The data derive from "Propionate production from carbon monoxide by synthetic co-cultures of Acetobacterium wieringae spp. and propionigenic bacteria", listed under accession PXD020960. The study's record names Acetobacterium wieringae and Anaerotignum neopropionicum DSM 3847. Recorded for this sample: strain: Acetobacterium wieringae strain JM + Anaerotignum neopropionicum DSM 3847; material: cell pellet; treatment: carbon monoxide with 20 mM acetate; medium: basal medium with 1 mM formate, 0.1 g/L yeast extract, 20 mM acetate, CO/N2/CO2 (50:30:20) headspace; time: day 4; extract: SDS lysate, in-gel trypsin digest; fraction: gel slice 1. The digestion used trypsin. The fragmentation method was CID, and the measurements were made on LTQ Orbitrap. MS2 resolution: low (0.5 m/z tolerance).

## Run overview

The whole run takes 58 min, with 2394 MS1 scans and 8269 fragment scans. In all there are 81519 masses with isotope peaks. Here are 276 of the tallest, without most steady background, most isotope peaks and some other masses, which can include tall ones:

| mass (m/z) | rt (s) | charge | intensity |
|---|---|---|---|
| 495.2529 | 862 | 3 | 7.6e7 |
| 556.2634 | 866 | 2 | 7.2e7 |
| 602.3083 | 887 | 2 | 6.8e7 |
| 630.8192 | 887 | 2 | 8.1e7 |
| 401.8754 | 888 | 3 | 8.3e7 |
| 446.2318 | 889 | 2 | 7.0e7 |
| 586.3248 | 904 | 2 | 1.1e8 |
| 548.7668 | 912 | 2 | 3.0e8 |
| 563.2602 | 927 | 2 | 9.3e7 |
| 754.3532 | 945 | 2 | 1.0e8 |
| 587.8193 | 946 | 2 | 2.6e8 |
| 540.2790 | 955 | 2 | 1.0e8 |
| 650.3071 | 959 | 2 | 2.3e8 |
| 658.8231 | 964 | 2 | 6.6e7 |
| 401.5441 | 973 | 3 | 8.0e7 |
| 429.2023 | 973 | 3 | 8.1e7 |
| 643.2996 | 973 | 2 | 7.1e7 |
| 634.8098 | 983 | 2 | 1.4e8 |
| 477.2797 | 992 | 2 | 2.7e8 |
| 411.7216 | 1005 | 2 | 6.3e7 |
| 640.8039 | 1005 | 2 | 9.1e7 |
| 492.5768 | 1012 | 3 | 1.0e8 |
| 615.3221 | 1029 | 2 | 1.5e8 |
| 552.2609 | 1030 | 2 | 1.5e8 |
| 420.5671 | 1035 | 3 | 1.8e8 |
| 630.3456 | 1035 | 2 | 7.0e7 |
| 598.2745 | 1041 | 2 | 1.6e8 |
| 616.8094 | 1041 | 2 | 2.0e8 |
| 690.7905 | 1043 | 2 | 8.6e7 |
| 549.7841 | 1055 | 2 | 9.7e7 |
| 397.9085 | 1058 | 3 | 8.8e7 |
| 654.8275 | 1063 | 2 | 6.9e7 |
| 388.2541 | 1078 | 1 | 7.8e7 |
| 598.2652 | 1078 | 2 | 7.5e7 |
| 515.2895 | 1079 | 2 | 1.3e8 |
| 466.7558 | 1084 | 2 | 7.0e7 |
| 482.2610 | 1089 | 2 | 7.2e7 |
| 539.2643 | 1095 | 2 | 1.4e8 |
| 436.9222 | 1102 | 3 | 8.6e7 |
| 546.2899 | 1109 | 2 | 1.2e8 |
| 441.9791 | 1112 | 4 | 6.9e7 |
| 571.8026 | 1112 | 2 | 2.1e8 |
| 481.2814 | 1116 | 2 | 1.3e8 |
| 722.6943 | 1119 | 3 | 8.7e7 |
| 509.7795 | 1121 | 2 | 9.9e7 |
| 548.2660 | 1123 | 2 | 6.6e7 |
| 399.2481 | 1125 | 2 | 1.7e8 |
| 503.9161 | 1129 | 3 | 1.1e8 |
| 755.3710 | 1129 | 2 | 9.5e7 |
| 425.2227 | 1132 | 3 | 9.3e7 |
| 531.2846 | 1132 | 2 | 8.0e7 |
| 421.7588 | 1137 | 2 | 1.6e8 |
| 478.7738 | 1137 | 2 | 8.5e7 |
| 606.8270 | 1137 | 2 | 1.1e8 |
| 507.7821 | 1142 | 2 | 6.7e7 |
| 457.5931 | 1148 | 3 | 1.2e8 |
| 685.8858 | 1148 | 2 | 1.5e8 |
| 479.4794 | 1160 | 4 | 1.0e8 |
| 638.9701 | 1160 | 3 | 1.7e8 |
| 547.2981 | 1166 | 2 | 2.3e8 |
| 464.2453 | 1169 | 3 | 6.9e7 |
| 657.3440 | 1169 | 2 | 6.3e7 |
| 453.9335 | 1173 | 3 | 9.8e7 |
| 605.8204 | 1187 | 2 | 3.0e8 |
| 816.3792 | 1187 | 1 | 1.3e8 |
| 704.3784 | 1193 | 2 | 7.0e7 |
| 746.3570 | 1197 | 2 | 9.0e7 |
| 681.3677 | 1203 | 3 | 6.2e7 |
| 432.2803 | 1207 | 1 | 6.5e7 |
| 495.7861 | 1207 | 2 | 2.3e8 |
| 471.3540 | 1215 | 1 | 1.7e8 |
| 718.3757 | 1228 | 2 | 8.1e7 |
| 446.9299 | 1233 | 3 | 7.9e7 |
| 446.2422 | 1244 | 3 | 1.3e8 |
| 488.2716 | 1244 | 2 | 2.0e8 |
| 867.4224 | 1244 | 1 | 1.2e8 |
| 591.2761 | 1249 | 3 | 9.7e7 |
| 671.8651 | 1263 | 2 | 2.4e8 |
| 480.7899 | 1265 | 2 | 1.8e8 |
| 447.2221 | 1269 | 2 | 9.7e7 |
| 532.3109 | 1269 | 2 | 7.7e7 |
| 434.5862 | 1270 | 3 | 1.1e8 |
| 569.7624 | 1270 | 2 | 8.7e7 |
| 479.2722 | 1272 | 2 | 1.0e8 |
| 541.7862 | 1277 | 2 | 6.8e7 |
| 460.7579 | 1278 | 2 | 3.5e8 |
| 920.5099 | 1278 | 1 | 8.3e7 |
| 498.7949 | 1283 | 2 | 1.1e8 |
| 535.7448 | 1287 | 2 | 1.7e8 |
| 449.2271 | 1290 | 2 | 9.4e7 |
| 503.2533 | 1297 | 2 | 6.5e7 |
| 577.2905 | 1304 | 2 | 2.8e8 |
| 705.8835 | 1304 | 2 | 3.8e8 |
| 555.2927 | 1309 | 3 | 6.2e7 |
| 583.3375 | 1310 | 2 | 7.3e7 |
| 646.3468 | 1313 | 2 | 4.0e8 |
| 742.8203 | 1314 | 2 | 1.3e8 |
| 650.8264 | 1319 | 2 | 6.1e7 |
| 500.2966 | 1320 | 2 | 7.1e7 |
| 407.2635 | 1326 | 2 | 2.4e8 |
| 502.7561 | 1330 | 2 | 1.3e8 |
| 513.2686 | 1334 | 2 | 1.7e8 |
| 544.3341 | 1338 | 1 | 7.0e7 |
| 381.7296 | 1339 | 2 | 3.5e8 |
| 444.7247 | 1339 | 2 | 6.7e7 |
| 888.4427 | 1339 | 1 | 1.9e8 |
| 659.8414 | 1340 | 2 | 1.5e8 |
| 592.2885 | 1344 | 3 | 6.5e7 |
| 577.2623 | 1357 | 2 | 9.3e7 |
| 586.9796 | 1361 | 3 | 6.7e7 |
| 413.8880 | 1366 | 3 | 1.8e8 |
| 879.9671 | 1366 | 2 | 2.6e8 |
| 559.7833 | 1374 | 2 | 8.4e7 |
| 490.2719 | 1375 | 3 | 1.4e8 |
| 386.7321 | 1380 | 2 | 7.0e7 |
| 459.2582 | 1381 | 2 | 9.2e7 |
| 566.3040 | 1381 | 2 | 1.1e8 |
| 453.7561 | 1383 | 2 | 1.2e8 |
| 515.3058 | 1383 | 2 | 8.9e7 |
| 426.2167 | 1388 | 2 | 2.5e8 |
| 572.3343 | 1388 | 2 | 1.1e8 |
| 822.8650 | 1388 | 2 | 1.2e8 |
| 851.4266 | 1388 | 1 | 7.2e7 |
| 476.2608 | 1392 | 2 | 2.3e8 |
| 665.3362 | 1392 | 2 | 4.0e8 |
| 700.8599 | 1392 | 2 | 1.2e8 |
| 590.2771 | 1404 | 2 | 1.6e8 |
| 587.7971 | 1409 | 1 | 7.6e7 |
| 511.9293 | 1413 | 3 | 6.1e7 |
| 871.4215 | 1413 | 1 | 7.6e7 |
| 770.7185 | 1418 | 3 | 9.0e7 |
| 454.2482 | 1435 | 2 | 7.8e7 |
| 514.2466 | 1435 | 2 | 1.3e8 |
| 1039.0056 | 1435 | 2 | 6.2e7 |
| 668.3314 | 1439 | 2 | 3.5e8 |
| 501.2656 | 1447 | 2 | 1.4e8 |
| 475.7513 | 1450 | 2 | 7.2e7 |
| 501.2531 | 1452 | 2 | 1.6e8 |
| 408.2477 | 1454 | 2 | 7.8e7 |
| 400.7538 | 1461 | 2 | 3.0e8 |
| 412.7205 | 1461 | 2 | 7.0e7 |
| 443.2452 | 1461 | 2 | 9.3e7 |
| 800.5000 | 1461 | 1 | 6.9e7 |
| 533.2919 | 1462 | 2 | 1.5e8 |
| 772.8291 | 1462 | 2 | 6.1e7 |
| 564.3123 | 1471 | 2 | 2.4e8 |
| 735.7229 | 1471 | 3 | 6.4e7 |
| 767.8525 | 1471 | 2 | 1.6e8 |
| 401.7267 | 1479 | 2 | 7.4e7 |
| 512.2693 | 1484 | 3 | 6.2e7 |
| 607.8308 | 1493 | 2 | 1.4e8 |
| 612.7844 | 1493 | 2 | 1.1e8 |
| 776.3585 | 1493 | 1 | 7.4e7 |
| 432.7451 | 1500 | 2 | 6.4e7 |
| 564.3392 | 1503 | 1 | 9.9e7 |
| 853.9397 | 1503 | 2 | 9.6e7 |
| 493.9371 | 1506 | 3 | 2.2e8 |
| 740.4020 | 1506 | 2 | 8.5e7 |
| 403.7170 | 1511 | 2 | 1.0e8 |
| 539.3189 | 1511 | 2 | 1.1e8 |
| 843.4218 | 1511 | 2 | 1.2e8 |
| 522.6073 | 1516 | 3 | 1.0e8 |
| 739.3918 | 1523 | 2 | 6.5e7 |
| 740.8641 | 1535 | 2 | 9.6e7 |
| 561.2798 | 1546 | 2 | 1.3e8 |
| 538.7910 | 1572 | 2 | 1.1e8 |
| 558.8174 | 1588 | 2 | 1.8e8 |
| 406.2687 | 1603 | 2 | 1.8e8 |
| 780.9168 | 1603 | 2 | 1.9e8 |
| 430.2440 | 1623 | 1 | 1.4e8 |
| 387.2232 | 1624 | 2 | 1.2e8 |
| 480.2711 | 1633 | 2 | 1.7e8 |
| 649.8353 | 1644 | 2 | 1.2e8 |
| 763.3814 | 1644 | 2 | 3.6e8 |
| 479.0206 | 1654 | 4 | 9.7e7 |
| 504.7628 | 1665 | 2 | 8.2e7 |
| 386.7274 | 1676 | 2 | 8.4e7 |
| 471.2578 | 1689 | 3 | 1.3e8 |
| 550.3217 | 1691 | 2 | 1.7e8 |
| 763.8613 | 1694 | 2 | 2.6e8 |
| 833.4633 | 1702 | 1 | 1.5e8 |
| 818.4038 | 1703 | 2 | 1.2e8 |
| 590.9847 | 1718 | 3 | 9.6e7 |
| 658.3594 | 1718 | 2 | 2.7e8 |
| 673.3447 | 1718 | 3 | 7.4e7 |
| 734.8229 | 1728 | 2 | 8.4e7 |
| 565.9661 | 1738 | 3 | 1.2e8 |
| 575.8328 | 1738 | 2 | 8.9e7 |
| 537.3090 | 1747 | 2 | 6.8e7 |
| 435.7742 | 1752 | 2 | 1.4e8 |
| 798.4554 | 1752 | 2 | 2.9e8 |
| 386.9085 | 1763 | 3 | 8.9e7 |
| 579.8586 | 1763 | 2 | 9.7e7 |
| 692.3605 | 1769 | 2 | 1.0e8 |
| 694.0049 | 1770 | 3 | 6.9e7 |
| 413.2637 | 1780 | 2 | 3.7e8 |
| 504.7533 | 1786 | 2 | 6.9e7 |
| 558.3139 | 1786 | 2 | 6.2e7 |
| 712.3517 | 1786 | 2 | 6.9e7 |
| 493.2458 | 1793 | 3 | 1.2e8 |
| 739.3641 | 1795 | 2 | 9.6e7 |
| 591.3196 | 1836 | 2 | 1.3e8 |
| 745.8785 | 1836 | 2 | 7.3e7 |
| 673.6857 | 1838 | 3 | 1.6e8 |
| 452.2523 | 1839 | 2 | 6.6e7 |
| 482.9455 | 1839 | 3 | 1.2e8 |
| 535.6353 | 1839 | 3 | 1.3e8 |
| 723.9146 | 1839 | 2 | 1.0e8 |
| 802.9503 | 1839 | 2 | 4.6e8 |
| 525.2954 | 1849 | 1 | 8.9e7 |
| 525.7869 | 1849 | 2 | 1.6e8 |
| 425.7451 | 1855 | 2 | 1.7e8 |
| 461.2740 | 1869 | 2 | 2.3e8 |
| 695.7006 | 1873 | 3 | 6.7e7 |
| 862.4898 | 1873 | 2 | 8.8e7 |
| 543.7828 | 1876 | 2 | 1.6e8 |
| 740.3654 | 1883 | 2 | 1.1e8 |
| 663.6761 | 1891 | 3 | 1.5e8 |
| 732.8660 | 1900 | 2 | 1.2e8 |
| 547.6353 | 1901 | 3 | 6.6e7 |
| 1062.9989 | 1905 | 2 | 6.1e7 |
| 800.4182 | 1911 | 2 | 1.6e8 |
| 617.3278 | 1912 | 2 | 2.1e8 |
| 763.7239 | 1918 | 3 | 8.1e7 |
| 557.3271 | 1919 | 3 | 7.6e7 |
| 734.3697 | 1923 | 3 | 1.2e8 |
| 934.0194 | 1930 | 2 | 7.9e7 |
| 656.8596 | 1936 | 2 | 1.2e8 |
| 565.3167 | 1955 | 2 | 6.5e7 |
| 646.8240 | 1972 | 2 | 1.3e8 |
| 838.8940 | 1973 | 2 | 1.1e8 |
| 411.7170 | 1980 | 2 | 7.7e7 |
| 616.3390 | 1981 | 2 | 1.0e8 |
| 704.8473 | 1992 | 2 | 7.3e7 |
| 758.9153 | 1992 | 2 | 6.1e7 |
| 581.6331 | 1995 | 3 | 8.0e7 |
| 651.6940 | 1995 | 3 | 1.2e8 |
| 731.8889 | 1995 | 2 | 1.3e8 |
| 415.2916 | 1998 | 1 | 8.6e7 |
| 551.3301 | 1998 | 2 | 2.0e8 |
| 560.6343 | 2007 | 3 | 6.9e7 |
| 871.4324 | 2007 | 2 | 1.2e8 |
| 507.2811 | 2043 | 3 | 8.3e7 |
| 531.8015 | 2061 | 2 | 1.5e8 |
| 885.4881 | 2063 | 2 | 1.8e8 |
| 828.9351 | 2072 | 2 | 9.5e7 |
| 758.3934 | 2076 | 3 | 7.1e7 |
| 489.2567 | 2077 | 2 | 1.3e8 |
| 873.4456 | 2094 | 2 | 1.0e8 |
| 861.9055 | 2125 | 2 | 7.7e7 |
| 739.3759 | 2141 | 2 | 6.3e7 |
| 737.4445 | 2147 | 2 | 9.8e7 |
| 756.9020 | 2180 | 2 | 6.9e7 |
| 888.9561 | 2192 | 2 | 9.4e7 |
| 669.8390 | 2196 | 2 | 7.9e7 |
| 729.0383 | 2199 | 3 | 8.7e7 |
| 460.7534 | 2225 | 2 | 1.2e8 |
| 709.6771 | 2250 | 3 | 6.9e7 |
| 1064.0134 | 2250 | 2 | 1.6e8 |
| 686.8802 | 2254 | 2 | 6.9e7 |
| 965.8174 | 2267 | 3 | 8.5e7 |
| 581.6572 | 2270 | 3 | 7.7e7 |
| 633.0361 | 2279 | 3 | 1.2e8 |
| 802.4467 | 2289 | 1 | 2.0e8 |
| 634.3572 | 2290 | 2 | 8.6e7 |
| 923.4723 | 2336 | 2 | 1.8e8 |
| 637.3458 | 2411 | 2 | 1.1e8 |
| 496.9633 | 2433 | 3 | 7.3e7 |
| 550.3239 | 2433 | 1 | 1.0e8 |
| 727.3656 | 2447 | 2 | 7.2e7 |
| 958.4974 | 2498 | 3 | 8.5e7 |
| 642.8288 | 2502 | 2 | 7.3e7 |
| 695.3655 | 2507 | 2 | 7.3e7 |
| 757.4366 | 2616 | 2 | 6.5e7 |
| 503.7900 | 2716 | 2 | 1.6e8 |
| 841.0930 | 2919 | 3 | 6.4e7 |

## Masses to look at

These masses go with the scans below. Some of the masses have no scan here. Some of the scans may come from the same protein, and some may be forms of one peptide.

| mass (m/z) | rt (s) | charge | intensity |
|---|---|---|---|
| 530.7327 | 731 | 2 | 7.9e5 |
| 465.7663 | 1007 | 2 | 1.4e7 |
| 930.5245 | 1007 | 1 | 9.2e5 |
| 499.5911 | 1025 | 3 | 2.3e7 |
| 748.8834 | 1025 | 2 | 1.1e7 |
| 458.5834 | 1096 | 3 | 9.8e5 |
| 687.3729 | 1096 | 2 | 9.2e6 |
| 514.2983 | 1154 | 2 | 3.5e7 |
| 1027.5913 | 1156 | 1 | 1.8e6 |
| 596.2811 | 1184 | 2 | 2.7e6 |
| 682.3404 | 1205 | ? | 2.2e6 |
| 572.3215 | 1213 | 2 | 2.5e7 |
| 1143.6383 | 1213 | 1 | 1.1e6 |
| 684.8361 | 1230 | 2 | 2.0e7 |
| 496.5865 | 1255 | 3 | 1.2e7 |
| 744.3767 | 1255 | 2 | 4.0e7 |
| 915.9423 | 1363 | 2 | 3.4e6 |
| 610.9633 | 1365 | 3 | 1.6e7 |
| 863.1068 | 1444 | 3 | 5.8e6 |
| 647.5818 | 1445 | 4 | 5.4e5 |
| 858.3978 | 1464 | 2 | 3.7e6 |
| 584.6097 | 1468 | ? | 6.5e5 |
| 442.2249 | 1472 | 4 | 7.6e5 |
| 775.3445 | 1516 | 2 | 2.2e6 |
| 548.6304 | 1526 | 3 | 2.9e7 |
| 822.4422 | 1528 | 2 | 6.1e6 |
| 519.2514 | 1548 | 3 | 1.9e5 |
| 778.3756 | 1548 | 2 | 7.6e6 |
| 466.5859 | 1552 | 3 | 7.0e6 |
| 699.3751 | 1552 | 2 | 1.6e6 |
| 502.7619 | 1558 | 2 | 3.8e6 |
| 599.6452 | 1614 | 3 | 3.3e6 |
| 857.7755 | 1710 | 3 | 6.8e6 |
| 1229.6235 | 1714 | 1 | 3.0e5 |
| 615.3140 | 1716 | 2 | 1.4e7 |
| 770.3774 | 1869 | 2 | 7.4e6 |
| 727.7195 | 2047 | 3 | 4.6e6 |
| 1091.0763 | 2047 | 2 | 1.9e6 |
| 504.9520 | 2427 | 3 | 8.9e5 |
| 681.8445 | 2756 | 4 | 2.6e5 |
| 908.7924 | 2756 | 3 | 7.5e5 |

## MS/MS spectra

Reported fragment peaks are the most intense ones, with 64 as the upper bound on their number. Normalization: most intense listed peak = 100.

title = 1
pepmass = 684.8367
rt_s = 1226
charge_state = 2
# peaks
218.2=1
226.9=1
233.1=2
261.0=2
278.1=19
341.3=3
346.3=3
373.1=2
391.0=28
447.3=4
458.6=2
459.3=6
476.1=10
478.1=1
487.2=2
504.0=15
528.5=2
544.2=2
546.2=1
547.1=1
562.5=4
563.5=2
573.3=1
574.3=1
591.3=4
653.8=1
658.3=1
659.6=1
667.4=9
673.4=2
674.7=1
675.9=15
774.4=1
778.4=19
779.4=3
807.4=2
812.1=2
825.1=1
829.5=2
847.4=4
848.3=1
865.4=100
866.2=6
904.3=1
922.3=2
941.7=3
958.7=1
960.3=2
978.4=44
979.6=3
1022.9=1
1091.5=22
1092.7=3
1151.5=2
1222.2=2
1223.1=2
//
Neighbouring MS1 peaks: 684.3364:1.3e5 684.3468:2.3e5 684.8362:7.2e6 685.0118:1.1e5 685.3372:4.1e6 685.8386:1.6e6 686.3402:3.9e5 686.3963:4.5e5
Peak annotations: 346.3 (y3), 447.3 (y4), 562.5 (y5), 778.4 (y7), 865.4 (y8), 978.4 (y9), 1091.5 (y10), 278.1 (b2), 391.0 (b3), 504.0 (b4), 591.3 (b5), 847.4 (y8-18), 373.1 (b3-18), 476.1 (a4), 675.9 (prec-18(2+)), 563.5 (y5 13C), 979.6 (y9 13C)
Hits:
- YNLISSEDTQAK, 99%

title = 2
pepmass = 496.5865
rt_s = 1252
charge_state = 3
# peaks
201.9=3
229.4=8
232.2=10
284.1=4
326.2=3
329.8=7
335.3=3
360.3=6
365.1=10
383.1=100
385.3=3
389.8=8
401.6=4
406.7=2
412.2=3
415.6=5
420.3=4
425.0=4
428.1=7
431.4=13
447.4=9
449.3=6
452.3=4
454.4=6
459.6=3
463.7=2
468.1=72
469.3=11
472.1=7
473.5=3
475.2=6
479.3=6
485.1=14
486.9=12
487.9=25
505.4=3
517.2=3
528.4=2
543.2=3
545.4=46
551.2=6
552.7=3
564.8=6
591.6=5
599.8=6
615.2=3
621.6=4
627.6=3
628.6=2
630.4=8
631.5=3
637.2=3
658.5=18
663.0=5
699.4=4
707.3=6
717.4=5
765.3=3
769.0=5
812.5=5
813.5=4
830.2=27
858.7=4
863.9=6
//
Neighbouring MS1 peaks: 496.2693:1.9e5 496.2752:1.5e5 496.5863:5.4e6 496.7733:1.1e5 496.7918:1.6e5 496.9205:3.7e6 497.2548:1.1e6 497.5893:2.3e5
Peak annotations: 232.2 (y2), 360.3 (y3), 431.4 (y4), 545.4 (y5), 658.5 (y6), 630.4 (y12(2+)), 229.4 (b2), 717.4 (b7), 528.4 (y5-17), 699.4 (b7-18)
Hits:
- IDSATNDIINAQGR, 99%

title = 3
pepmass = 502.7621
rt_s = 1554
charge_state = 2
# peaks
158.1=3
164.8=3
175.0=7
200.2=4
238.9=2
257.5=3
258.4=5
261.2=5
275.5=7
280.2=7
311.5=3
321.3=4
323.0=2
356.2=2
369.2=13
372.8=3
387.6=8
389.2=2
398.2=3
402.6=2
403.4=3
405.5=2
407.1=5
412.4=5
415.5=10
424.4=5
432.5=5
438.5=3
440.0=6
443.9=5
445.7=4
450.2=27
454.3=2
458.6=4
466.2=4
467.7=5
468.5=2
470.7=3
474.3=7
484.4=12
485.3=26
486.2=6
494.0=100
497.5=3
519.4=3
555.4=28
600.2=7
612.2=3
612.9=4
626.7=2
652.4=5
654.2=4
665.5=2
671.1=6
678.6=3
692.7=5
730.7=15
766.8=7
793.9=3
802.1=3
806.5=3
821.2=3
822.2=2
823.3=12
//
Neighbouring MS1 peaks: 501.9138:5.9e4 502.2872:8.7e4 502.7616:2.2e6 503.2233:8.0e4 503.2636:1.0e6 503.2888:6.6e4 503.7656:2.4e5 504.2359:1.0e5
Peak annotations: 450.2 (y4), 555.4 (b5), 652.4 (b6), 823.3 (b8), 806.5 (b8-17), 494.0 (prec-18(2+))
Hits:
- GRLDLPNGY, 98%

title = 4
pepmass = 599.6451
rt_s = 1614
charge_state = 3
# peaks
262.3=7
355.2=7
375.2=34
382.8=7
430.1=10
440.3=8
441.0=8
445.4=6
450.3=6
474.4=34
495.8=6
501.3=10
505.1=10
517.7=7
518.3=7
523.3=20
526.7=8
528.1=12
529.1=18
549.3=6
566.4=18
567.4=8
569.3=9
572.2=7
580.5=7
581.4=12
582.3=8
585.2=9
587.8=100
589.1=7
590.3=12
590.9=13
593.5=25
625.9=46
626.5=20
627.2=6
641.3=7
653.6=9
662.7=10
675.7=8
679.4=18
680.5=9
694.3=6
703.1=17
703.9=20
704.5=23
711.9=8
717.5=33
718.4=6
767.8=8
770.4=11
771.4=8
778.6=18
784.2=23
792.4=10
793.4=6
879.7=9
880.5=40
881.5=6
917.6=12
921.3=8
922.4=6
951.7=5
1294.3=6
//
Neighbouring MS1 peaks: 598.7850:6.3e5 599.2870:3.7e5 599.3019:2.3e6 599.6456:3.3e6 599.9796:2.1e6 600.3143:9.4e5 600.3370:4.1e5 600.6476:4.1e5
Peak annotations: 262.3 (y2), 375.2 (y3), 474.4 (y4), 717.5 (y6), 880.5 (y7), 441.0 (y7(2+)), 951.7 (y8), 526.7 (y9(2+)), 778.6 (y14(2+)), 355.2 (b3), 917.6 (b9), 662.7 (b12(2+)), 711.9 (b13(2+)), 581.4 (b6-17), 450.3 (b9-18(2+)), 703.1 (b13-18(2+)), 718.4 (y6 13C), 881.5 (y7 13C)
Hits:
- LKLGADM(+15.99)TAYNEVLSR, 99%

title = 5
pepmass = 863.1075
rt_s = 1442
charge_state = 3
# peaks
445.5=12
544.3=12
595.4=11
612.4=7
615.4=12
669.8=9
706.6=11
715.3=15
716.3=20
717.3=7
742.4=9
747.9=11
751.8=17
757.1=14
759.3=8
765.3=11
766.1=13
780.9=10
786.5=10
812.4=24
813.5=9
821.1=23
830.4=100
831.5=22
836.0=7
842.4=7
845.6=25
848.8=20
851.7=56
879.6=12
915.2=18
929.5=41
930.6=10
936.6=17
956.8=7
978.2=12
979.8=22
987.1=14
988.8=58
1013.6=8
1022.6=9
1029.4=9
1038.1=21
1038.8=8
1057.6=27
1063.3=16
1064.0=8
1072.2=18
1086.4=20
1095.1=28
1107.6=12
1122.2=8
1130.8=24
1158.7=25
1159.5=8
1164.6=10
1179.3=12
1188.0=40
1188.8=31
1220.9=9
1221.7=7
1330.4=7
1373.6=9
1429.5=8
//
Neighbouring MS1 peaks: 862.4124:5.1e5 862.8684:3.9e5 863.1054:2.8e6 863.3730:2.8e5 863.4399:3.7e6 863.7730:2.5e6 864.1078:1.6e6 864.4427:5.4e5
Peak annotations: 544.3 (y5), 615.4 (y6), 716.3 (y7), 830.4 (y8), 929.5 (y9), 1057.6 (y10), 1158.7 (y11), 1373.6 (y13), 751.8 (y14(2+)), 915.2 (y17(2+)), 988.8 (y18(2+)), 1038.1 (y19(2+)), 1095.1 (y20(2+)), 1130.8 (y21(2+)), 1188.0 (y22(2+)), 612.4 (b6), 759.3 (b7), 1086.4 (b10), 1429.5 (b13), 715.3 (b13(2+)), 766.1 (b14(2+)), 879.6 (b16(2+)), 936.6 (b17(2+)), 987.1 (b18(2+)), 1022.6 (b19(2+)), 1072.2 (b20(2+)), 1107.6 (b21(2+)), 1164.6 (b22(2+)), 1220.9 (b23(2+)), 812.4 (y8-18), 1013.6 (b19-18(2+)), 742.4 (b7-17 or y14-18(2+)), 717.3 (y7 13C), 813.5 (y8-18 13C), 831.5 (y8 13C), 930.6 (y9 13C), 1159.5 (y11 13C)
Hits:
- VLDANVM(+15.99)DPDKSQTQVNTAVANIK, 99%

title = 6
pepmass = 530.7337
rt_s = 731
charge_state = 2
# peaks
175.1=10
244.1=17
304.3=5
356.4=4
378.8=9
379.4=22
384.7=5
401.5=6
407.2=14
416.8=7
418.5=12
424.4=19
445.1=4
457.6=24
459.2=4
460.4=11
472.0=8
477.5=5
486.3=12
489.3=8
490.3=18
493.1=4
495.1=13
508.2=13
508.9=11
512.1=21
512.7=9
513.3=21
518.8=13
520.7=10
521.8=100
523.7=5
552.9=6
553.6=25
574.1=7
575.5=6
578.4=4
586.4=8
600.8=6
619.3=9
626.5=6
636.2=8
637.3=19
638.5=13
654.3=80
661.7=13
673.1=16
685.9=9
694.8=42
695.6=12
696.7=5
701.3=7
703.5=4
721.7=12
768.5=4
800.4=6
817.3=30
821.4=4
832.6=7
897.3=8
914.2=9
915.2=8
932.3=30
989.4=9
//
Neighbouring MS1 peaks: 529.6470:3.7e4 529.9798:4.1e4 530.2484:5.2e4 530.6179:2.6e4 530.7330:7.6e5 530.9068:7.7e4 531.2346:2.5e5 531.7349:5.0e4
Peak annotations: 424.4 (y3), 654.3 (y5), 817.3 (y6), 932.3 (y7), 989.4 (y8), 495.1 (y8(2+)), 244.1 (b3), 508.2 (b5), 637.3 (b6), 914.2 (b8), 636.2 (y5-18), 619.3 (b6-18), 897.3 (b8-17), 407.2 (b4 or y3-17), 521.8 (prec-18(2+))
Hits:
- AGDYTEYNK, 99%

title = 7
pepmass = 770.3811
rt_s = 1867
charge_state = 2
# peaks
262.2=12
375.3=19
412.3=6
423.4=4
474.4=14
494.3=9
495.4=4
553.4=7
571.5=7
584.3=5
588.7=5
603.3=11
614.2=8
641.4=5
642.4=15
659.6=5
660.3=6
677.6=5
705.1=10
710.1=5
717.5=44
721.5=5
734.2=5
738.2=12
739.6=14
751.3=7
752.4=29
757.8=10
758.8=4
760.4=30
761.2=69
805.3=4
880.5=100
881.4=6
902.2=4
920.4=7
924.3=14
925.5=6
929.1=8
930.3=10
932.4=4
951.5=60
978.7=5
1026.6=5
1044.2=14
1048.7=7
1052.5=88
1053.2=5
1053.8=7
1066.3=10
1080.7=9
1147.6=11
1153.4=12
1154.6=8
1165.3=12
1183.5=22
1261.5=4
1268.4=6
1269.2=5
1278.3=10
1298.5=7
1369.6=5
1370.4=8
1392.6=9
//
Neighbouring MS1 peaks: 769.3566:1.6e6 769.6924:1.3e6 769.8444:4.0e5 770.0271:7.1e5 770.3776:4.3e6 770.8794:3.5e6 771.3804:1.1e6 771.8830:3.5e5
Against scan 4, this peptide measures about 257.17 Da lighter. Recurring here: that scan's y2, y3, y4, y6, y7 and y8. Shifted by that mass: scan 4's b9 to 660.3 (b7 here).
Peak annotations: 262.2 (y2), 375.3 (y3), 474.4 (y4), 603.3 (y5), 717.5 (y6), 880.5 (y7), 951.5 (y8), 1052.5 (y9), 1183.5 (y10), 1298.5 (y11), 1369.6 (y12), 660.3 (b7), 1066.3 (b10), 1165.3 (b11), 1278.3 (b12), 705.1 (y13-18(2+)), 642.4 (b7-18), 805.3 (b8-18), 920.4 (b9-17), 1147.6 (b11-18), 1261.5 (b12-17), 761.2 (prec-18(2+)), 881.4 (y7 13C)
Hits:
- LGADMTAYNEVLSR, 99%

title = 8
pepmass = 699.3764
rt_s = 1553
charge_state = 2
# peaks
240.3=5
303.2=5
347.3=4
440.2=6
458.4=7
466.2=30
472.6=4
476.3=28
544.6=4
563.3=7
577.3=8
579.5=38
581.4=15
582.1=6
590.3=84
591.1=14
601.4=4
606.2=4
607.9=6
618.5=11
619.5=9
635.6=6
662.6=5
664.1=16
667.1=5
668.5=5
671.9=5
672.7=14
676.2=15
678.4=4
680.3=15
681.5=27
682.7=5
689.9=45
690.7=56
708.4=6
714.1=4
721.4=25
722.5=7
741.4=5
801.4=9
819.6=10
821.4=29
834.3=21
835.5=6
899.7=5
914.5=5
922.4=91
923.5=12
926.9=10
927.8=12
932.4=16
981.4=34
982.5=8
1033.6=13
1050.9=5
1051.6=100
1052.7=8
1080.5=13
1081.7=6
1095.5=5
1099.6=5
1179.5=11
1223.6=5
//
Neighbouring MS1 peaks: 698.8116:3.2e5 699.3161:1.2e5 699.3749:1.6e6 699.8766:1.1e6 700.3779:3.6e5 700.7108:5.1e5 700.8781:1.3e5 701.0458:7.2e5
Peak annotations: 303.2 (y2), 466.2 (y3), 579.5 (y4), 708.4 (y5), 821.4 (y6), 922.4 (y7), 1051.6 (y8), 1179.5 (y9), 590.3 (y9(2+)), 664.1 (y10(2+)), 347.3 (b3), 476.3 (b4), 577.3 (b5), 819.6 (b7), 932.4 (b8), 1095.5 (b9), 1223.6 (b10), 1033.6 (y8-18), 581.4 (y9-18(2+)), 801.4 (b7-18), 914.5 (b8-18), 690.7 (prec-18(2+)), 923.5 (y7 13C), 1052.7 (y8 13C)
Hits:
- AFKETLELYQR, 99%

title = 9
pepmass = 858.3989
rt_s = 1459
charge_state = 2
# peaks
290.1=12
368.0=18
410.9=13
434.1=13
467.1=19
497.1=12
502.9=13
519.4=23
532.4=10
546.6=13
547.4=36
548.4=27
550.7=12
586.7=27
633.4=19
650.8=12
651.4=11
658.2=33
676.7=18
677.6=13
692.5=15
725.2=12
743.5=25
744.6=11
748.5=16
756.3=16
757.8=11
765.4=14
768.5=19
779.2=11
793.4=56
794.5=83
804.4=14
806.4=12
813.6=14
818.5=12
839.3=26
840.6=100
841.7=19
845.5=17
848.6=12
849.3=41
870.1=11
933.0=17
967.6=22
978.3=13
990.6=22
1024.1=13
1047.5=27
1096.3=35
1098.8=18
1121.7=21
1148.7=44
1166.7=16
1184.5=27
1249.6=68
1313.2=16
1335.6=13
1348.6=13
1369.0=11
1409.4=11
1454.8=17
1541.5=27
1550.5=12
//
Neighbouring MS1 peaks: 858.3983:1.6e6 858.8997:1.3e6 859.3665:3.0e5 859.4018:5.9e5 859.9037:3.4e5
Peak annotations: 290.1 (y2), 532.4 (y4), 818.5 (y7), 1047.5 (y9), 1148.7 (y10), 1249.6 (y11), 1348.6 (y12), 748.5 (y13(2+)), 368.0 (b3), 1184.5 (b11), 1541.5 (b14), 651.4 (b6-18), 467.1 (b4 or y8(2+)), 849.3 (prec-18(2+))
Hits:
- GYFVTTDNSQAEIDR, 99%

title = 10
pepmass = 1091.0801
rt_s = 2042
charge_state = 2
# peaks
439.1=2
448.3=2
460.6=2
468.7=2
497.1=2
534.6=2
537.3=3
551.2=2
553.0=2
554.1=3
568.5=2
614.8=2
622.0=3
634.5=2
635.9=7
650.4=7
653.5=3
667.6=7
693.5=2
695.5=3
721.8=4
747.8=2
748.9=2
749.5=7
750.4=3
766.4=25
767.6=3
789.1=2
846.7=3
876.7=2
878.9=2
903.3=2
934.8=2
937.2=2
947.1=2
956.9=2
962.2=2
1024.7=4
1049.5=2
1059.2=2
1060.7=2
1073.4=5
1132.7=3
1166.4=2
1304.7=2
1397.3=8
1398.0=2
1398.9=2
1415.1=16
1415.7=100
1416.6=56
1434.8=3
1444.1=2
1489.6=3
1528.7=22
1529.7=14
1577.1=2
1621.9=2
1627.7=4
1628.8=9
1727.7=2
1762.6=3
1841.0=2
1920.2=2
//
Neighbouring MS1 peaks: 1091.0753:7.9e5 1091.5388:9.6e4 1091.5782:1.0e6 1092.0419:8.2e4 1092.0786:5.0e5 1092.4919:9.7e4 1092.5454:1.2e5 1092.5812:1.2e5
Peak annotations: 448.3 (y4), 1132.7 (y11), 1415.7 (y14), 1528.7 (y15), 1627.7 (y16), 554.1 (b6), 653.5 (b7), 766.4 (b8), 1049.5 (b11), 1434.8 (b15), 537.3 (b6-17), 749.5 (b8-17), 750.4 (b8-17 13C), 767.6 (b8 13C), 1416.6 (y14 13C)
Hits:
- VVAANVVIPADGQEAIDAATEK, 99%

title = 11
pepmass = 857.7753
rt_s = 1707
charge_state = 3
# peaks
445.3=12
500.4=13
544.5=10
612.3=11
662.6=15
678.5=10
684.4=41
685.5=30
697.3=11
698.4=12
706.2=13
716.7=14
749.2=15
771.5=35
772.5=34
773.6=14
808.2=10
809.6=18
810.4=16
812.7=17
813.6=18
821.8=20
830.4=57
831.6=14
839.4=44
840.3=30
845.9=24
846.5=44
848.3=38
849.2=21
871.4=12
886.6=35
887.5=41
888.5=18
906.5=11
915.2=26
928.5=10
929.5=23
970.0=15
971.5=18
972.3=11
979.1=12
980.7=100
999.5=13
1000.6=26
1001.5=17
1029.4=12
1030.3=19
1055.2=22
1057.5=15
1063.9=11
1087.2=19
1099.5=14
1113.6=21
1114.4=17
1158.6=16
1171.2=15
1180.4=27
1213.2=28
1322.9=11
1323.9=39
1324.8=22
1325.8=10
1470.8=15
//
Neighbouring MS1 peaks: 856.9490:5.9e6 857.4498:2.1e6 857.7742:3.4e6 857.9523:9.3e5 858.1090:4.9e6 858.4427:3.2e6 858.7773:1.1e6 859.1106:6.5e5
Against scan 5, the neutral mass is about 16.00 Da lighter. Recurring here: that scan's b6, y5, y7, y8, y9, y10, y11 and y17(2+). Moved by the same mass, divided by the ion's charge: scan 5's b16(2+) to 871.4, b17(2+) to 928.5, b18(2+) to 979.1, b20(2+) to 1063.9, b21(2+) to 1099.5.
Peak annotations: 445.3 (y4), 544.5 (y5), 716.7 (y7), 830.4 (y8), 929.5 (y9), 1057.5 (y10), 1158.6 (y11), 915.2 (y17(2+)), 980.7 (y18(2+)), 1030.3 (y19(2+)), 1087.2 (y20(2+)), 612.3 (b6), 821.8 (b15(2+)), 871.4 (b16(2+)), 928.5 (b17(2+)), 979.1 (b18(2+)), 1063.9 (b20(2+)), 1099.5 (b21(2+)), 1213.2 (b23(2+)), 970.0 (b18-18(2+)), 1055.2 (b20-18(2+)), 698.4 (y7-18 or b13-18(2+)), 831.6 (y8 13C)
Hits:
- VLDANVMDPDKSQTQVNTAVANIK, 99%

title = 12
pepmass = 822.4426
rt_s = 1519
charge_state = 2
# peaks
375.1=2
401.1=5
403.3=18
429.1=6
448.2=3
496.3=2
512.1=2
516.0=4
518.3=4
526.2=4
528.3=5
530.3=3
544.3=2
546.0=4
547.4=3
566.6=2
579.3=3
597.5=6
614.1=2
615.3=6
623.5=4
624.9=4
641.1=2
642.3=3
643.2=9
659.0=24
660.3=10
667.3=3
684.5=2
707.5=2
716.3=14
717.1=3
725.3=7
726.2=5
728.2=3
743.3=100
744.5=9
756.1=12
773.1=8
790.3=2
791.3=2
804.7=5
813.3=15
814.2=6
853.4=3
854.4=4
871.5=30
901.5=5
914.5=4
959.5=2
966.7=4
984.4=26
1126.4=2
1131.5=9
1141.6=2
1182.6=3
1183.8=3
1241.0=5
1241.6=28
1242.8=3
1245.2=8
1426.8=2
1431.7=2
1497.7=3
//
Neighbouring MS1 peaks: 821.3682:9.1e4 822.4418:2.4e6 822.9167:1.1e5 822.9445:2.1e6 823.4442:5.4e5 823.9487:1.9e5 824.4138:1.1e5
Peak annotations: 403.3 (y4), 518.3 (y5), 743.3 (y7), 871.5 (y8), 984.4 (y9), 1131.5 (y10), 623.5 (y11(2+)), 659.0 (y12(2+)), 1431.7 (y13), 716.3 (y13(2+)), 773.1 (y14(2+)), 660.3 (b6), 901.5 (b8), 1241.6 (b11), 1426.8 (b13), 1497.7 (b14), 725.3 (y7-18), 853.4 (y8-18), 854.4 (y8-17), 496.3 (b5-17), 642.3 (b6-18), 643.2 (b6-17), 813.3 (prec-18(2+)), 744.5 (y7 13C), 1242.8 (b11 13C)
Hits:
- VIDANFLKPQDGQAK, 99%

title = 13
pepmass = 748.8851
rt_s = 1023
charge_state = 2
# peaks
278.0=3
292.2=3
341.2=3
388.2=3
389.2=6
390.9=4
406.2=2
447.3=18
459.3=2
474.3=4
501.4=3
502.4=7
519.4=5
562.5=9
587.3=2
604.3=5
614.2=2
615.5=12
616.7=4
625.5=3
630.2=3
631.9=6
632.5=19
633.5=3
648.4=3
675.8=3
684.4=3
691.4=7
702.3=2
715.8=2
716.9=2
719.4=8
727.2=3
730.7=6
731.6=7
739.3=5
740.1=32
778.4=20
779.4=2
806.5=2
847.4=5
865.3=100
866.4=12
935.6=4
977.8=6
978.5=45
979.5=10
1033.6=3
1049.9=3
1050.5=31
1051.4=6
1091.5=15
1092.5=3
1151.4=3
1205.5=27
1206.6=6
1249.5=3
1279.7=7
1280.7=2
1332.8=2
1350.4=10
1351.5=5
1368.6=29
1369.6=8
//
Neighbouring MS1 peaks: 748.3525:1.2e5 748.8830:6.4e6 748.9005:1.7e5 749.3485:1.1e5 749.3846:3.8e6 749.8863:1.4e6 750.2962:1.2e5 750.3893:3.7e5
Relative to scan 1, the neutral mass is about 128.10 Da heavier. Shared peaks include that scan's y4, y5, y7, y8, y9 and y10. Shifted by that mass: scan 1's b2 to 406.2 (b3 here), b3 to 519.4 (b4 here), b4 to 632.5 (b5 here), b5 to 719.4 (b6 here).
Peak annotations: 447.3 (y4), 562.5 (y5), 778.4 (y7), 865.3 (y8), 978.5 (y9), 1091.5 (y10), 1205.5 (y11), 1368.6 (y12), 292.2 (b2), 406.2 (b3), 519.4 (b4), 632.5 (b5), 719.4 (b6), 806.5 (b7), 935.6 (b8), 1050.5 (b9), 1279.7 (b11), 1350.4 (b12), 847.4 (y8-18), 388.2 (b3-18), 389.2 (b3-17), 501.4 (b4-18), 502.4 (b4-17), 614.2 (b5-18), 615.5 (b5-17), 702.3 (b6-17), 1033.6 (b9-17), 604.3 (a5), 740.1 (prec-18(2+)), 633.5 (b5 13C), 779.4 (y7 13C), 866.4 (y8 13C), 979.5 (y9 13C), 1051.4 (b9 13C), 1092.5 (y10 13C), 1206.6 (y11 13C), 1280.7 (b11 13C), 1351.5 (b12 13C), 1369.6 (y12 13C)
Hits:
- KYNLISSEDTQAK, 99%

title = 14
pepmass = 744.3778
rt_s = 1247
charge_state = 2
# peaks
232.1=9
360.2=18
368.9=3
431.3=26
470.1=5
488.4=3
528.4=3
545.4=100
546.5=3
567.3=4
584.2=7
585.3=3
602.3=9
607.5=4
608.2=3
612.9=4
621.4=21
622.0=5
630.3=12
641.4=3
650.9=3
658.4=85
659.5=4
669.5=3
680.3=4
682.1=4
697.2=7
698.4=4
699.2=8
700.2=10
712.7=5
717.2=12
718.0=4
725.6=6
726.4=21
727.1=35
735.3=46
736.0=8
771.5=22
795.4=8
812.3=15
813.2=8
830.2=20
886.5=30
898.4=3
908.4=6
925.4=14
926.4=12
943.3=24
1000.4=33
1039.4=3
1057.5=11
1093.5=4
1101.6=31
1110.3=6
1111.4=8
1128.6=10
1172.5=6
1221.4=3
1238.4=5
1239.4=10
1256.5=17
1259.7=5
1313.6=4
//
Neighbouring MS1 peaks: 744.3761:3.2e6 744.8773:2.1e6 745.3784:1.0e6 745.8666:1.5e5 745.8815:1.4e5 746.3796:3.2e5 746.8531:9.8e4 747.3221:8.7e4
Same neutral mass as scan 2, at another charge and at about the same time. Shared peaks include scan 2's b7, y2, y3, y4, y5, y6 and y12(2+).
Peak annotations: 232.1 (y2), 360.2 (y3), 431.3 (y4), 545.4 (y5), 658.4 (y6), 771.5 (y7), 886.5 (y8), 1000.4 (y9), 1101.6 (y10), 1172.5 (y11), 1259.7 (y12), 630.3 (y12(2+)), 488.4 (b5), 602.3 (b6), 717.2 (b7), 830.2 (b8), 943.3 (b9), 1057.5 (b10), 1128.6 (b11), 1256.5 (b12), 1313.6 (b13), 528.4 (y5-17), 641.4 (y6-17), 621.4 (y12-18(2+)), 470.1 (b5-18), 584.2 (b6-18), 699.2 (b7-18), 700.2 (b7-17), 812.3 (b8-18), 925.4 (b9-18), 735.3 (prec-18(2+)), 546.5 (y5 13C), 659.5 (y6 13C)
Hits:
- IDSATNDIINAQGR, 99%

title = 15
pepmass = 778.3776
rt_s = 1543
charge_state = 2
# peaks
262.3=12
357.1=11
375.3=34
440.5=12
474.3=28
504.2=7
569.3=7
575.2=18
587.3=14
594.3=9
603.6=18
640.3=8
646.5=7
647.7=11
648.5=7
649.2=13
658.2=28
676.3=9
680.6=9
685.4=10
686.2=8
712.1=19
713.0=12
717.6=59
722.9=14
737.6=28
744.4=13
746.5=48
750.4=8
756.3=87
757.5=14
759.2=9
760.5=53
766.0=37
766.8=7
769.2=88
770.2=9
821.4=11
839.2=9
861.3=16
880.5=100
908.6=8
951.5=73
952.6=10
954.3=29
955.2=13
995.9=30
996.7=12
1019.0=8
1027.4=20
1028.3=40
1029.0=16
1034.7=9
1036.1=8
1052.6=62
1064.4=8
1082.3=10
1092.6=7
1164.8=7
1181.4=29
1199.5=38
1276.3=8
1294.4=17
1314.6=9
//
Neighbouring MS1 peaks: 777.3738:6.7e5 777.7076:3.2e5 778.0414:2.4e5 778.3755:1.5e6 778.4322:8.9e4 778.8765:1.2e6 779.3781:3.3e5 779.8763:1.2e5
Relative to scan 7, the neutral mass is about 15.99 Da heavier. The peaks in common include that scan's y2, y3, y4, y5, y6, y7, y8 and y9. Moved by the same mass: that scan's b7 to 676.3, b11 to 1181.4, y10 to 1199.5, y11 to 1314.6.
Peak annotations: 262.3 (y2), 375.3 (y3), 474.3 (y4), 603.6 (y5), 717.6 (y6), 880.5 (y7), 951.5 (y8), 1052.6 (y9), 1199.5 (y10), 1314.6 (y11), 357.1 (b4), 504.2 (b5), 676.3 (b7), 839.2 (b8), 1181.4 (b11), 587.3 (b6-18), 821.4 (b8-18), 1064.4 (b10-18), 658.2 (b7-18 or y11(2+)), 769.2 (prec-18(2+)), 952.6 (y8 13C)
Hits:
- LGADM(+15.99)TAYNEVLSR, 99%

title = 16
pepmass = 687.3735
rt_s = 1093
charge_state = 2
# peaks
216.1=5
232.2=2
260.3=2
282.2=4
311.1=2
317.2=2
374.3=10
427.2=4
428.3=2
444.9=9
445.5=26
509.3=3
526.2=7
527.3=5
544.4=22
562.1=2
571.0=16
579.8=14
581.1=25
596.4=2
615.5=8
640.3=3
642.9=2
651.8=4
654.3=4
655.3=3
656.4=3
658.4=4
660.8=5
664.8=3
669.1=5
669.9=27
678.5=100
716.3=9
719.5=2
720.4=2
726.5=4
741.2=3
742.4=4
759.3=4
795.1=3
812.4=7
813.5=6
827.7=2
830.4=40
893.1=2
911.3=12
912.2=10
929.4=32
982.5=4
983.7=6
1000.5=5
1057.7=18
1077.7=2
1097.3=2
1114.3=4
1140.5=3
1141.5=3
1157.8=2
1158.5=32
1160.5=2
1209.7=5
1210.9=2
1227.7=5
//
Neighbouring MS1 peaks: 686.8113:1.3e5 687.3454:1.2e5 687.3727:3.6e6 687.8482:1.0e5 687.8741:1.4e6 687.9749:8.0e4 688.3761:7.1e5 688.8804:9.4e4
Against scan 11, the neutral mass is about 1197.57 Da lighter. The peaks in common include scan 11's y7, y10 and y11.
Peak annotations: 260.3 (y2), 374.3 (y3), 615.5 (y6), 716.3 (y7), 1057.7 (y10), 1158.5 (y11), 579.8 (y11(2+)), 216.1 (b2), 317.2 (b3), 658.4 (b6), 759.3 (b7), 1000.5 (b10), 1227.7 (b12), 571.0 (y11-18(2+)), 526.2 (b5-18), 640.3 (b6-18), 742.4 (b7-17), 911.3 (b9-18), 982.5 (b10-18), 1209.7 (b12-18), 445.5 (y4 or b4), 544.4 (y5 or b5), 830.4 (y8 or b8), 929.4 (y9 or b9), 678.5 (prec-18(2+)), 1210.9 (b12-18 13C)
Hits:
- SQTQVNTAVANIK, 99%

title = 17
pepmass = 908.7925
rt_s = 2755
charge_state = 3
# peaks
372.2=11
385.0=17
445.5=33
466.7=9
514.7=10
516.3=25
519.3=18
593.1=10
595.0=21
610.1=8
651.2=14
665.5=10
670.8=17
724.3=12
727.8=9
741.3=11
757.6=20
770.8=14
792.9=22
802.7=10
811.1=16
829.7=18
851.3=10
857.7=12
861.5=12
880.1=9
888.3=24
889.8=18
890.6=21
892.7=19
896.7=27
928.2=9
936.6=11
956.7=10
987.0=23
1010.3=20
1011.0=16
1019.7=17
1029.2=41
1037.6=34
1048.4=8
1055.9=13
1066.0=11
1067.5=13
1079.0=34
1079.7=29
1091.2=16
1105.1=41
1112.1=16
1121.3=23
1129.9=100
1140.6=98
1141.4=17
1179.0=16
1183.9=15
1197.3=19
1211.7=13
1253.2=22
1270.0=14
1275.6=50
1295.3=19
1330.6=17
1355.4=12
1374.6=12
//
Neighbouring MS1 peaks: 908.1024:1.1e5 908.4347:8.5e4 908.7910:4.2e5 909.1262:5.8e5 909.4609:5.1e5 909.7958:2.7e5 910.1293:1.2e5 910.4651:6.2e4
Peak annotations: 445.5 (y4), 516.3 (y5), 956.7 (y9), 1183.9 (y11), 1079.0 (y20(2+)), 1129.9 (y21(2+)), 1179.0 (y22(2+)), 1055.9 (b19(2+)), 1105.1 (b20(2+)), 1140.6 (b21(2+)), 1211.7 (b23(2+)), 1275.6 (b24(2+)), 651.2 (b6-18)
Hits:
- GYFVTTDNSQAEIDRAVELVAAAQR, 99%

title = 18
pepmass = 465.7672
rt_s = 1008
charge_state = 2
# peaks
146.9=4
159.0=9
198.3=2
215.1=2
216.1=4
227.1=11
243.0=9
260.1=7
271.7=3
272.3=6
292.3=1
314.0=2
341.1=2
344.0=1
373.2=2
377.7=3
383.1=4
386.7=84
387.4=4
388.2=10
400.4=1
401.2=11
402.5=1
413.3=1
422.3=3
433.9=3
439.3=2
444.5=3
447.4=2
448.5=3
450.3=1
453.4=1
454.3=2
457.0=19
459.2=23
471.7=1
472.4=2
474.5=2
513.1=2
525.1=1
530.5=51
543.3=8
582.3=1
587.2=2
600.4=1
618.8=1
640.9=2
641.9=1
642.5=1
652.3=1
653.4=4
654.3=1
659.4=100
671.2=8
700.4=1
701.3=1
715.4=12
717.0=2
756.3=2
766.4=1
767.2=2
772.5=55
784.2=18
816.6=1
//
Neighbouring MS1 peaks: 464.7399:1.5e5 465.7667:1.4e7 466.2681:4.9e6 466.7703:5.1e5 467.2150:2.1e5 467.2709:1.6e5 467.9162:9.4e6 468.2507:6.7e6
Peak annotations: 146.9 (y1), 260.1 (y2), 388.2 (y3), 459.2 (y4), 530.5 (y5), 659.4 (y6), 772.5 (y7), 386.7 (y7(2+)), 422.3 (y8(2+)), 159.0 (b2), 272.3 (b3), 401.2 (b4), 543.3 (b6), 671.2 (b7), 784.2 (b8), 243.0 (y2-17), 377.7 (y7-18(2+)), 383.1 (b4-18), 653.4 (b7-18), 457.0 (prec-18(2+))
Hits:
- SAIEAAQLK, 99%

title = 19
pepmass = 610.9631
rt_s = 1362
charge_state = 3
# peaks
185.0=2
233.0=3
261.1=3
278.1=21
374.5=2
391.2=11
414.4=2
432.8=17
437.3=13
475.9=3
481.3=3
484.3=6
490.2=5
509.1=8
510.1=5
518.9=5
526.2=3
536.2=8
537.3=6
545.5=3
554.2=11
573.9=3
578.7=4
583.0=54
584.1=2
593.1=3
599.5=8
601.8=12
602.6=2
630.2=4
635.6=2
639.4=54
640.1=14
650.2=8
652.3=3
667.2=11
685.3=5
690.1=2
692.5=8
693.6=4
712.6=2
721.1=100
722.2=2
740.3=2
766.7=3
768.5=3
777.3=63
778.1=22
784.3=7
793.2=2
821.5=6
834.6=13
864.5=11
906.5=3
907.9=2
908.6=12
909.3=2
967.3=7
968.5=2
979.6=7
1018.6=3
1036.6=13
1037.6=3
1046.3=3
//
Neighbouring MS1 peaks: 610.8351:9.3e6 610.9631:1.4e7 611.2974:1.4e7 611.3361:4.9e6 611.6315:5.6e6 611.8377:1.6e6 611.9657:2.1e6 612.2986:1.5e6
Peak annotations: 652.3 (y6), 864.5 (y8), 432.8 (y8(2+)), 979.6 (y9), 490.2 (y9(2+)), 583.0 (y11(2+)), 639.4 (y12(2+)), 721.1 (y13(2+)), 777.3 (y14(2+)), 278.1 (b2), 391.2 (b3), 667.2 (b5), 484.3 (b8(2+)), 261.1 (b2-17), 536.2 (b4-18), 554.2 (b4 or y10(2+))
Hits:
- YNLYLGKDPDDTTSTK, 99%

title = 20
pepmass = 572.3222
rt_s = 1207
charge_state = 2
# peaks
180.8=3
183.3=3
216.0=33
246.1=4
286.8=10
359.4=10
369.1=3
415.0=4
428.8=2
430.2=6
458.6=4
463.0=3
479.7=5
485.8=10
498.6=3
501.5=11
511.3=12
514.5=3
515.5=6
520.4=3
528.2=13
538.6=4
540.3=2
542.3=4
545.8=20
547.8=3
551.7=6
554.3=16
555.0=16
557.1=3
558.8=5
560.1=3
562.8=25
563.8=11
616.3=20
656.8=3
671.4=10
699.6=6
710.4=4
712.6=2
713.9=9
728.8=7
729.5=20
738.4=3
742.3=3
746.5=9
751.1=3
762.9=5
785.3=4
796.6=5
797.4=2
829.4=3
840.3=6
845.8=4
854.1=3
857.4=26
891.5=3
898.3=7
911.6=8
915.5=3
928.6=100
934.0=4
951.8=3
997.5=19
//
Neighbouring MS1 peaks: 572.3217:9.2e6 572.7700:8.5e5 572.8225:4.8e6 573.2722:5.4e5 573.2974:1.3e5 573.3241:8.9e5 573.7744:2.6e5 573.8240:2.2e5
Peak annotations: 246.1 (y2), 359.4 (y3), 430.2 (y4), 501.5 (y5), 616.3 (y6), 729.5 (y7), 857.4 (y8), 928.6 (y9), 216.0 (b2), 286.8 (b3), 415.0 (b4), 528.2 (b5), 785.3 (b8), 898.3 (b9), 997.5 (b10), 840.3 (y8-17), 511.3 (b5-17)
Hits:
- SQAQIDAAIVK, 99%

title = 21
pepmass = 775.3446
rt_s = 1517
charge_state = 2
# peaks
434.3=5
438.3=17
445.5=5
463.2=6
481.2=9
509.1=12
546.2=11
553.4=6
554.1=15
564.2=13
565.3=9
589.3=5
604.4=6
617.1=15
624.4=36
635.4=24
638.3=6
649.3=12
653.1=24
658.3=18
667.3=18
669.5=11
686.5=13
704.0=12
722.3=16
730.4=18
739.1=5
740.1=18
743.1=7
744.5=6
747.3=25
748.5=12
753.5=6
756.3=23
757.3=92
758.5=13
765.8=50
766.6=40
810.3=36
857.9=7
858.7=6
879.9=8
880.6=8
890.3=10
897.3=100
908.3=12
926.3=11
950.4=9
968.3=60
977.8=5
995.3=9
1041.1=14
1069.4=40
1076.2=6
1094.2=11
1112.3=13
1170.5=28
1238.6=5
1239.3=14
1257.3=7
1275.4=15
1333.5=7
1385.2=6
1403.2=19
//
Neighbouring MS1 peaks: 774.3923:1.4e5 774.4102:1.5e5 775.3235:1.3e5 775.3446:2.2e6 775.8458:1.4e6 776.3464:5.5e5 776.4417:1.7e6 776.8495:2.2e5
Peak annotations: 509.1 (y4), 624.4 (y5), 810.3 (y6), 897.3 (y7), 968.3 (y8), 1069.4 (y9), 1170.5 (y10), 1333.5 (y11), 667.3 (y11(2+)), 481.2 (b4), 653.1 (b6), 740.1 (b7), 926.3 (b8), 1112.3 (b10), 1275.4 (b11), 658.3 (y11-18(2+)), 463.2 (b4-18), 564.2 (b5-18), 908.3 (b8-18), 554.1 (a5)
Hits:
- TDYTTASWDAYQK, 99%

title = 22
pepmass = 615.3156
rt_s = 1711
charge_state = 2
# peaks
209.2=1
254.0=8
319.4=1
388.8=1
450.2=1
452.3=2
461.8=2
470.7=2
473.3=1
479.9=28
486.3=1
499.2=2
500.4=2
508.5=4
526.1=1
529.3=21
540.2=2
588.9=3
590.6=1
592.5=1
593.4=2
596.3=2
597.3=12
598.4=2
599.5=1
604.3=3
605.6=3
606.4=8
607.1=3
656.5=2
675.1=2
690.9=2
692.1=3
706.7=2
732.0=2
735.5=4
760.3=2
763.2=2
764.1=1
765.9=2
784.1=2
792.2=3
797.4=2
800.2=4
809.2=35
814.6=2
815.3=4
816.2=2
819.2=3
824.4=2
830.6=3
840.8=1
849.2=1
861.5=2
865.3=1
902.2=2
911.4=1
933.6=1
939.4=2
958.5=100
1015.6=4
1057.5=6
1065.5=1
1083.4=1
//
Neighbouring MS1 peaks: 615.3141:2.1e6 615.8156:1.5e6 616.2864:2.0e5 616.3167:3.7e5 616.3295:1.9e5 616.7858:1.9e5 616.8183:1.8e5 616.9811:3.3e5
Peak annotations: 958.5 (y7), 479.9 (y7(2+)), 1057.5 (y8), 529.3 (y8(2+)), 254.0 (b3-18), 606.4 (prec-18(2+))
Hits:
- ATVPTWTYYK, 99%

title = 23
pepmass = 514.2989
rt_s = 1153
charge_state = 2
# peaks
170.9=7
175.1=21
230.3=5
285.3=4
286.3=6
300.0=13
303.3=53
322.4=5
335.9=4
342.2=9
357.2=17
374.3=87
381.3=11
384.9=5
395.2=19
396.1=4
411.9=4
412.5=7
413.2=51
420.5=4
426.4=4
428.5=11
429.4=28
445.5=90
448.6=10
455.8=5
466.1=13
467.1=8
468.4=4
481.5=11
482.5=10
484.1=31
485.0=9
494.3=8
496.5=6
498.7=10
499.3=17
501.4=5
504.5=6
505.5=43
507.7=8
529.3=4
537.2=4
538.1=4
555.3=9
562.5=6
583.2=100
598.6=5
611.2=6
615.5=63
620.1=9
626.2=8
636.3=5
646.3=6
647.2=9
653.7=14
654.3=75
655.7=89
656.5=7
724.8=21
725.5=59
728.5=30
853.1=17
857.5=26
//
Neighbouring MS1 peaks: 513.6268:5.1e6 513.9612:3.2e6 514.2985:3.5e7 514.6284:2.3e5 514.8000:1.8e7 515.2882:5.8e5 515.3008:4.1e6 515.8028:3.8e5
Peak annotations: 175.1 (y1), 303.3 (y2), 374.3 (y3), 445.5 (y4), 615.5 (y6), 728.5 (y7), 857.5 (y8), 429.4 (y8(2+)), 300.0 (b3), 413.2 (b4), 583.2 (b6), 654.3 (b7), 725.5 (b8), 285.3 (y2-18), 357.2 (y3-17), 499.3 (y5-17), 395.2 (b4-18), 494.3 (b5-18), 636.3 (b7-18), 505.5 (prec-18(2+)), 396.1 (b4-18 13C)
Hits:
- AVELVAAAQR, 99%

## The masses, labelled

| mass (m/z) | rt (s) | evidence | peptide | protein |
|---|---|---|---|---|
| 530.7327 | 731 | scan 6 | AGDYTEYNK | Ig domain-containing protein (A0A5D0WN88) |
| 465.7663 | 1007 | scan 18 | SAIEAAQLK | Ig domain-containing protein (A0A5D0WN88) |
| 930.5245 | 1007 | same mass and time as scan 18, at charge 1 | SAIEAAQLK | Ig domain-containing protein (A0A5D0WN88) |
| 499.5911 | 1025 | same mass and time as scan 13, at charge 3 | KYNLISSEDTQAK | Ig domain-containing protein (A0A5D0WN88) |
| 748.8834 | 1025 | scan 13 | KYNLISSEDTQAK | Ig domain-containing protein (A0A5D0WN88) |
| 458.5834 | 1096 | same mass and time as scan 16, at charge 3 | SQTQVNTAVANIK | Ig domain-containing protein (A0A5D0WN88) |
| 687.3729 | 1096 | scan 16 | SQTQVNTAVANIK | Ig domain-containing protein (A0A5D0WN88) |
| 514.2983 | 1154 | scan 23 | AVELVAAAQR | Ig domain-containing protein (A0A5D0WN88) |
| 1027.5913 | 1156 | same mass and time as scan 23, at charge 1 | AVELVAAAQR | Ig domain-containing protein (A0A5D0WN88) |
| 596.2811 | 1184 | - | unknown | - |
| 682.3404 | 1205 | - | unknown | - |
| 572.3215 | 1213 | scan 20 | SQAQIDAAIVK | Ig domain-containing protein (A0A5D0WN88) |
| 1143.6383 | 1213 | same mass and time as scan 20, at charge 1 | SQAQIDAAIVK | Ig domain-containing protein (A0A5D0WN88) |
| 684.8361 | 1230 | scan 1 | YNLISSEDTQAK | Ig domain-containing protein (A0A5D0WN88) |
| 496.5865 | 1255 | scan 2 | IDSATNDIINAQGR | Ig domain-containing protein (A0A5D0WN88) |
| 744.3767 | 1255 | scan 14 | IDSATNDIINAQGR | Ig domain-containing protein (A0A5D0WN88) |
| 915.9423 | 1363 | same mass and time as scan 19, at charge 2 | YNLYLGKDPDDTTSTK | Ig domain-containing protein (A0A5D0WN88) |
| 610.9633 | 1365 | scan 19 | YNLYLGKDPDDTTSTK | Ig domain-containing protein (A0A5D0WN88) |
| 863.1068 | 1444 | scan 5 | VLDANVM(+15.99)DPDKSQTQVNTAVANIK | Ig domain-containing protein (A0A5D0WN88) |
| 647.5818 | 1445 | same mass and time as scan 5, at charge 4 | VLDANVM(+15.99)DPDKSQTQVNTAVANIK | Ig domain-containing protein (A0A5D0WN88) |
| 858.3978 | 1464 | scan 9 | GYFVTTDNSQAEIDR | Ig domain-containing protein (A0A5D0WN88) |
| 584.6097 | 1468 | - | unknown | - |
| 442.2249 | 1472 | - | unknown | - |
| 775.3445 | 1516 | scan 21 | TDYTTASWDAYQK | Ig domain-containing protein (A0A5D0WN88) |
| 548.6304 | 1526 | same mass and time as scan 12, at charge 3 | VIDANFLKPQDGQAK | Ig domain-containing protein (A0A5D0WN88) |
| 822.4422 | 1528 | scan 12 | VIDANFLKPQDGQAK | Ig domain-containing protein (A0A5D0WN88) |
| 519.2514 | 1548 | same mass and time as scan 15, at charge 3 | LGADM(+15.99)TAYNEVLSR | Ig domain-containing protein (A0A5D0WN88) |
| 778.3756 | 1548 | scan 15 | LGADM(+15.99)TAYNEVLSR | Ig domain-containing protein (A0A5D0WN88) |
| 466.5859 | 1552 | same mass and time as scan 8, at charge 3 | AFKETLELYQR | Ig domain-containing protein (A0A5D0WN88) |
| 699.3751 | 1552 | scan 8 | AFKETLELYQR | Ig domain-containing protein (A0A5D0WN88) |
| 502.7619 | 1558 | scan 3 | GRLDLPNGY | Ig domain-containing protein (A0A5D0WN88) |
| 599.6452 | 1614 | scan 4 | LKLGADM(+15.99)TAYNEVLSR | Ig domain-containing protein (A0A5D0WN88) |
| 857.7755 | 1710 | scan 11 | VLDANVMDPDKSQTQVNTAVANIK | Ig domain-containing protein (A0A5D0WN88) |
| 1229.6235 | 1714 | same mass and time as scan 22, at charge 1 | ATVPTWTYYK | Ig domain-containing protein (A0A5D0WN88) |
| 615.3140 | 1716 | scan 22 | ATVPTWTYYK | Ig domain-containing protein (A0A5D0WN88) |
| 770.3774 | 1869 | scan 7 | LGADMTAYNEVLSR | Ig domain-containing protein (A0A5D0WN88) |
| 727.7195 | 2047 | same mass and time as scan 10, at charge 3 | VVAANVVIPADGQEAIDAATEK | Ig domain-containing protein (A0A5D0WN88) |
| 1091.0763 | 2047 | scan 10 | VVAANVVIPADGQEAIDAATEK | Ig domain-containing protein (A0A5D0WN88) |
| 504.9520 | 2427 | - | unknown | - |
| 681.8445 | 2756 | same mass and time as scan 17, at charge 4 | GYFVTTDNSQAEIDRAVELVAAAQR | Ig domain-containing protein (A0A5D0WN88) |
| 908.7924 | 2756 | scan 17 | GYFVTTDNSQAEIDRAVELVAAAQR | Ig domain-containing protein (A0A5D0WN88) |

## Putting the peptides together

- Scans 1, 2, 3, 4, 5, 6, 7, 8, 9, 10, 11, 12, 13, 14, 15, 16, 17, 18, 19, 20, 21, 22 and 23: 20 peptides of Ig domain-containing protein (FXB42_07885, A0A5D0WN88). These scans cover residues 502-536, 576-590, 609-617, 621-636, 657-680, 748-758, 770-778, 816-840, 880-922, 959-967, 978-988 and 1000-1009 of its 1316 residues.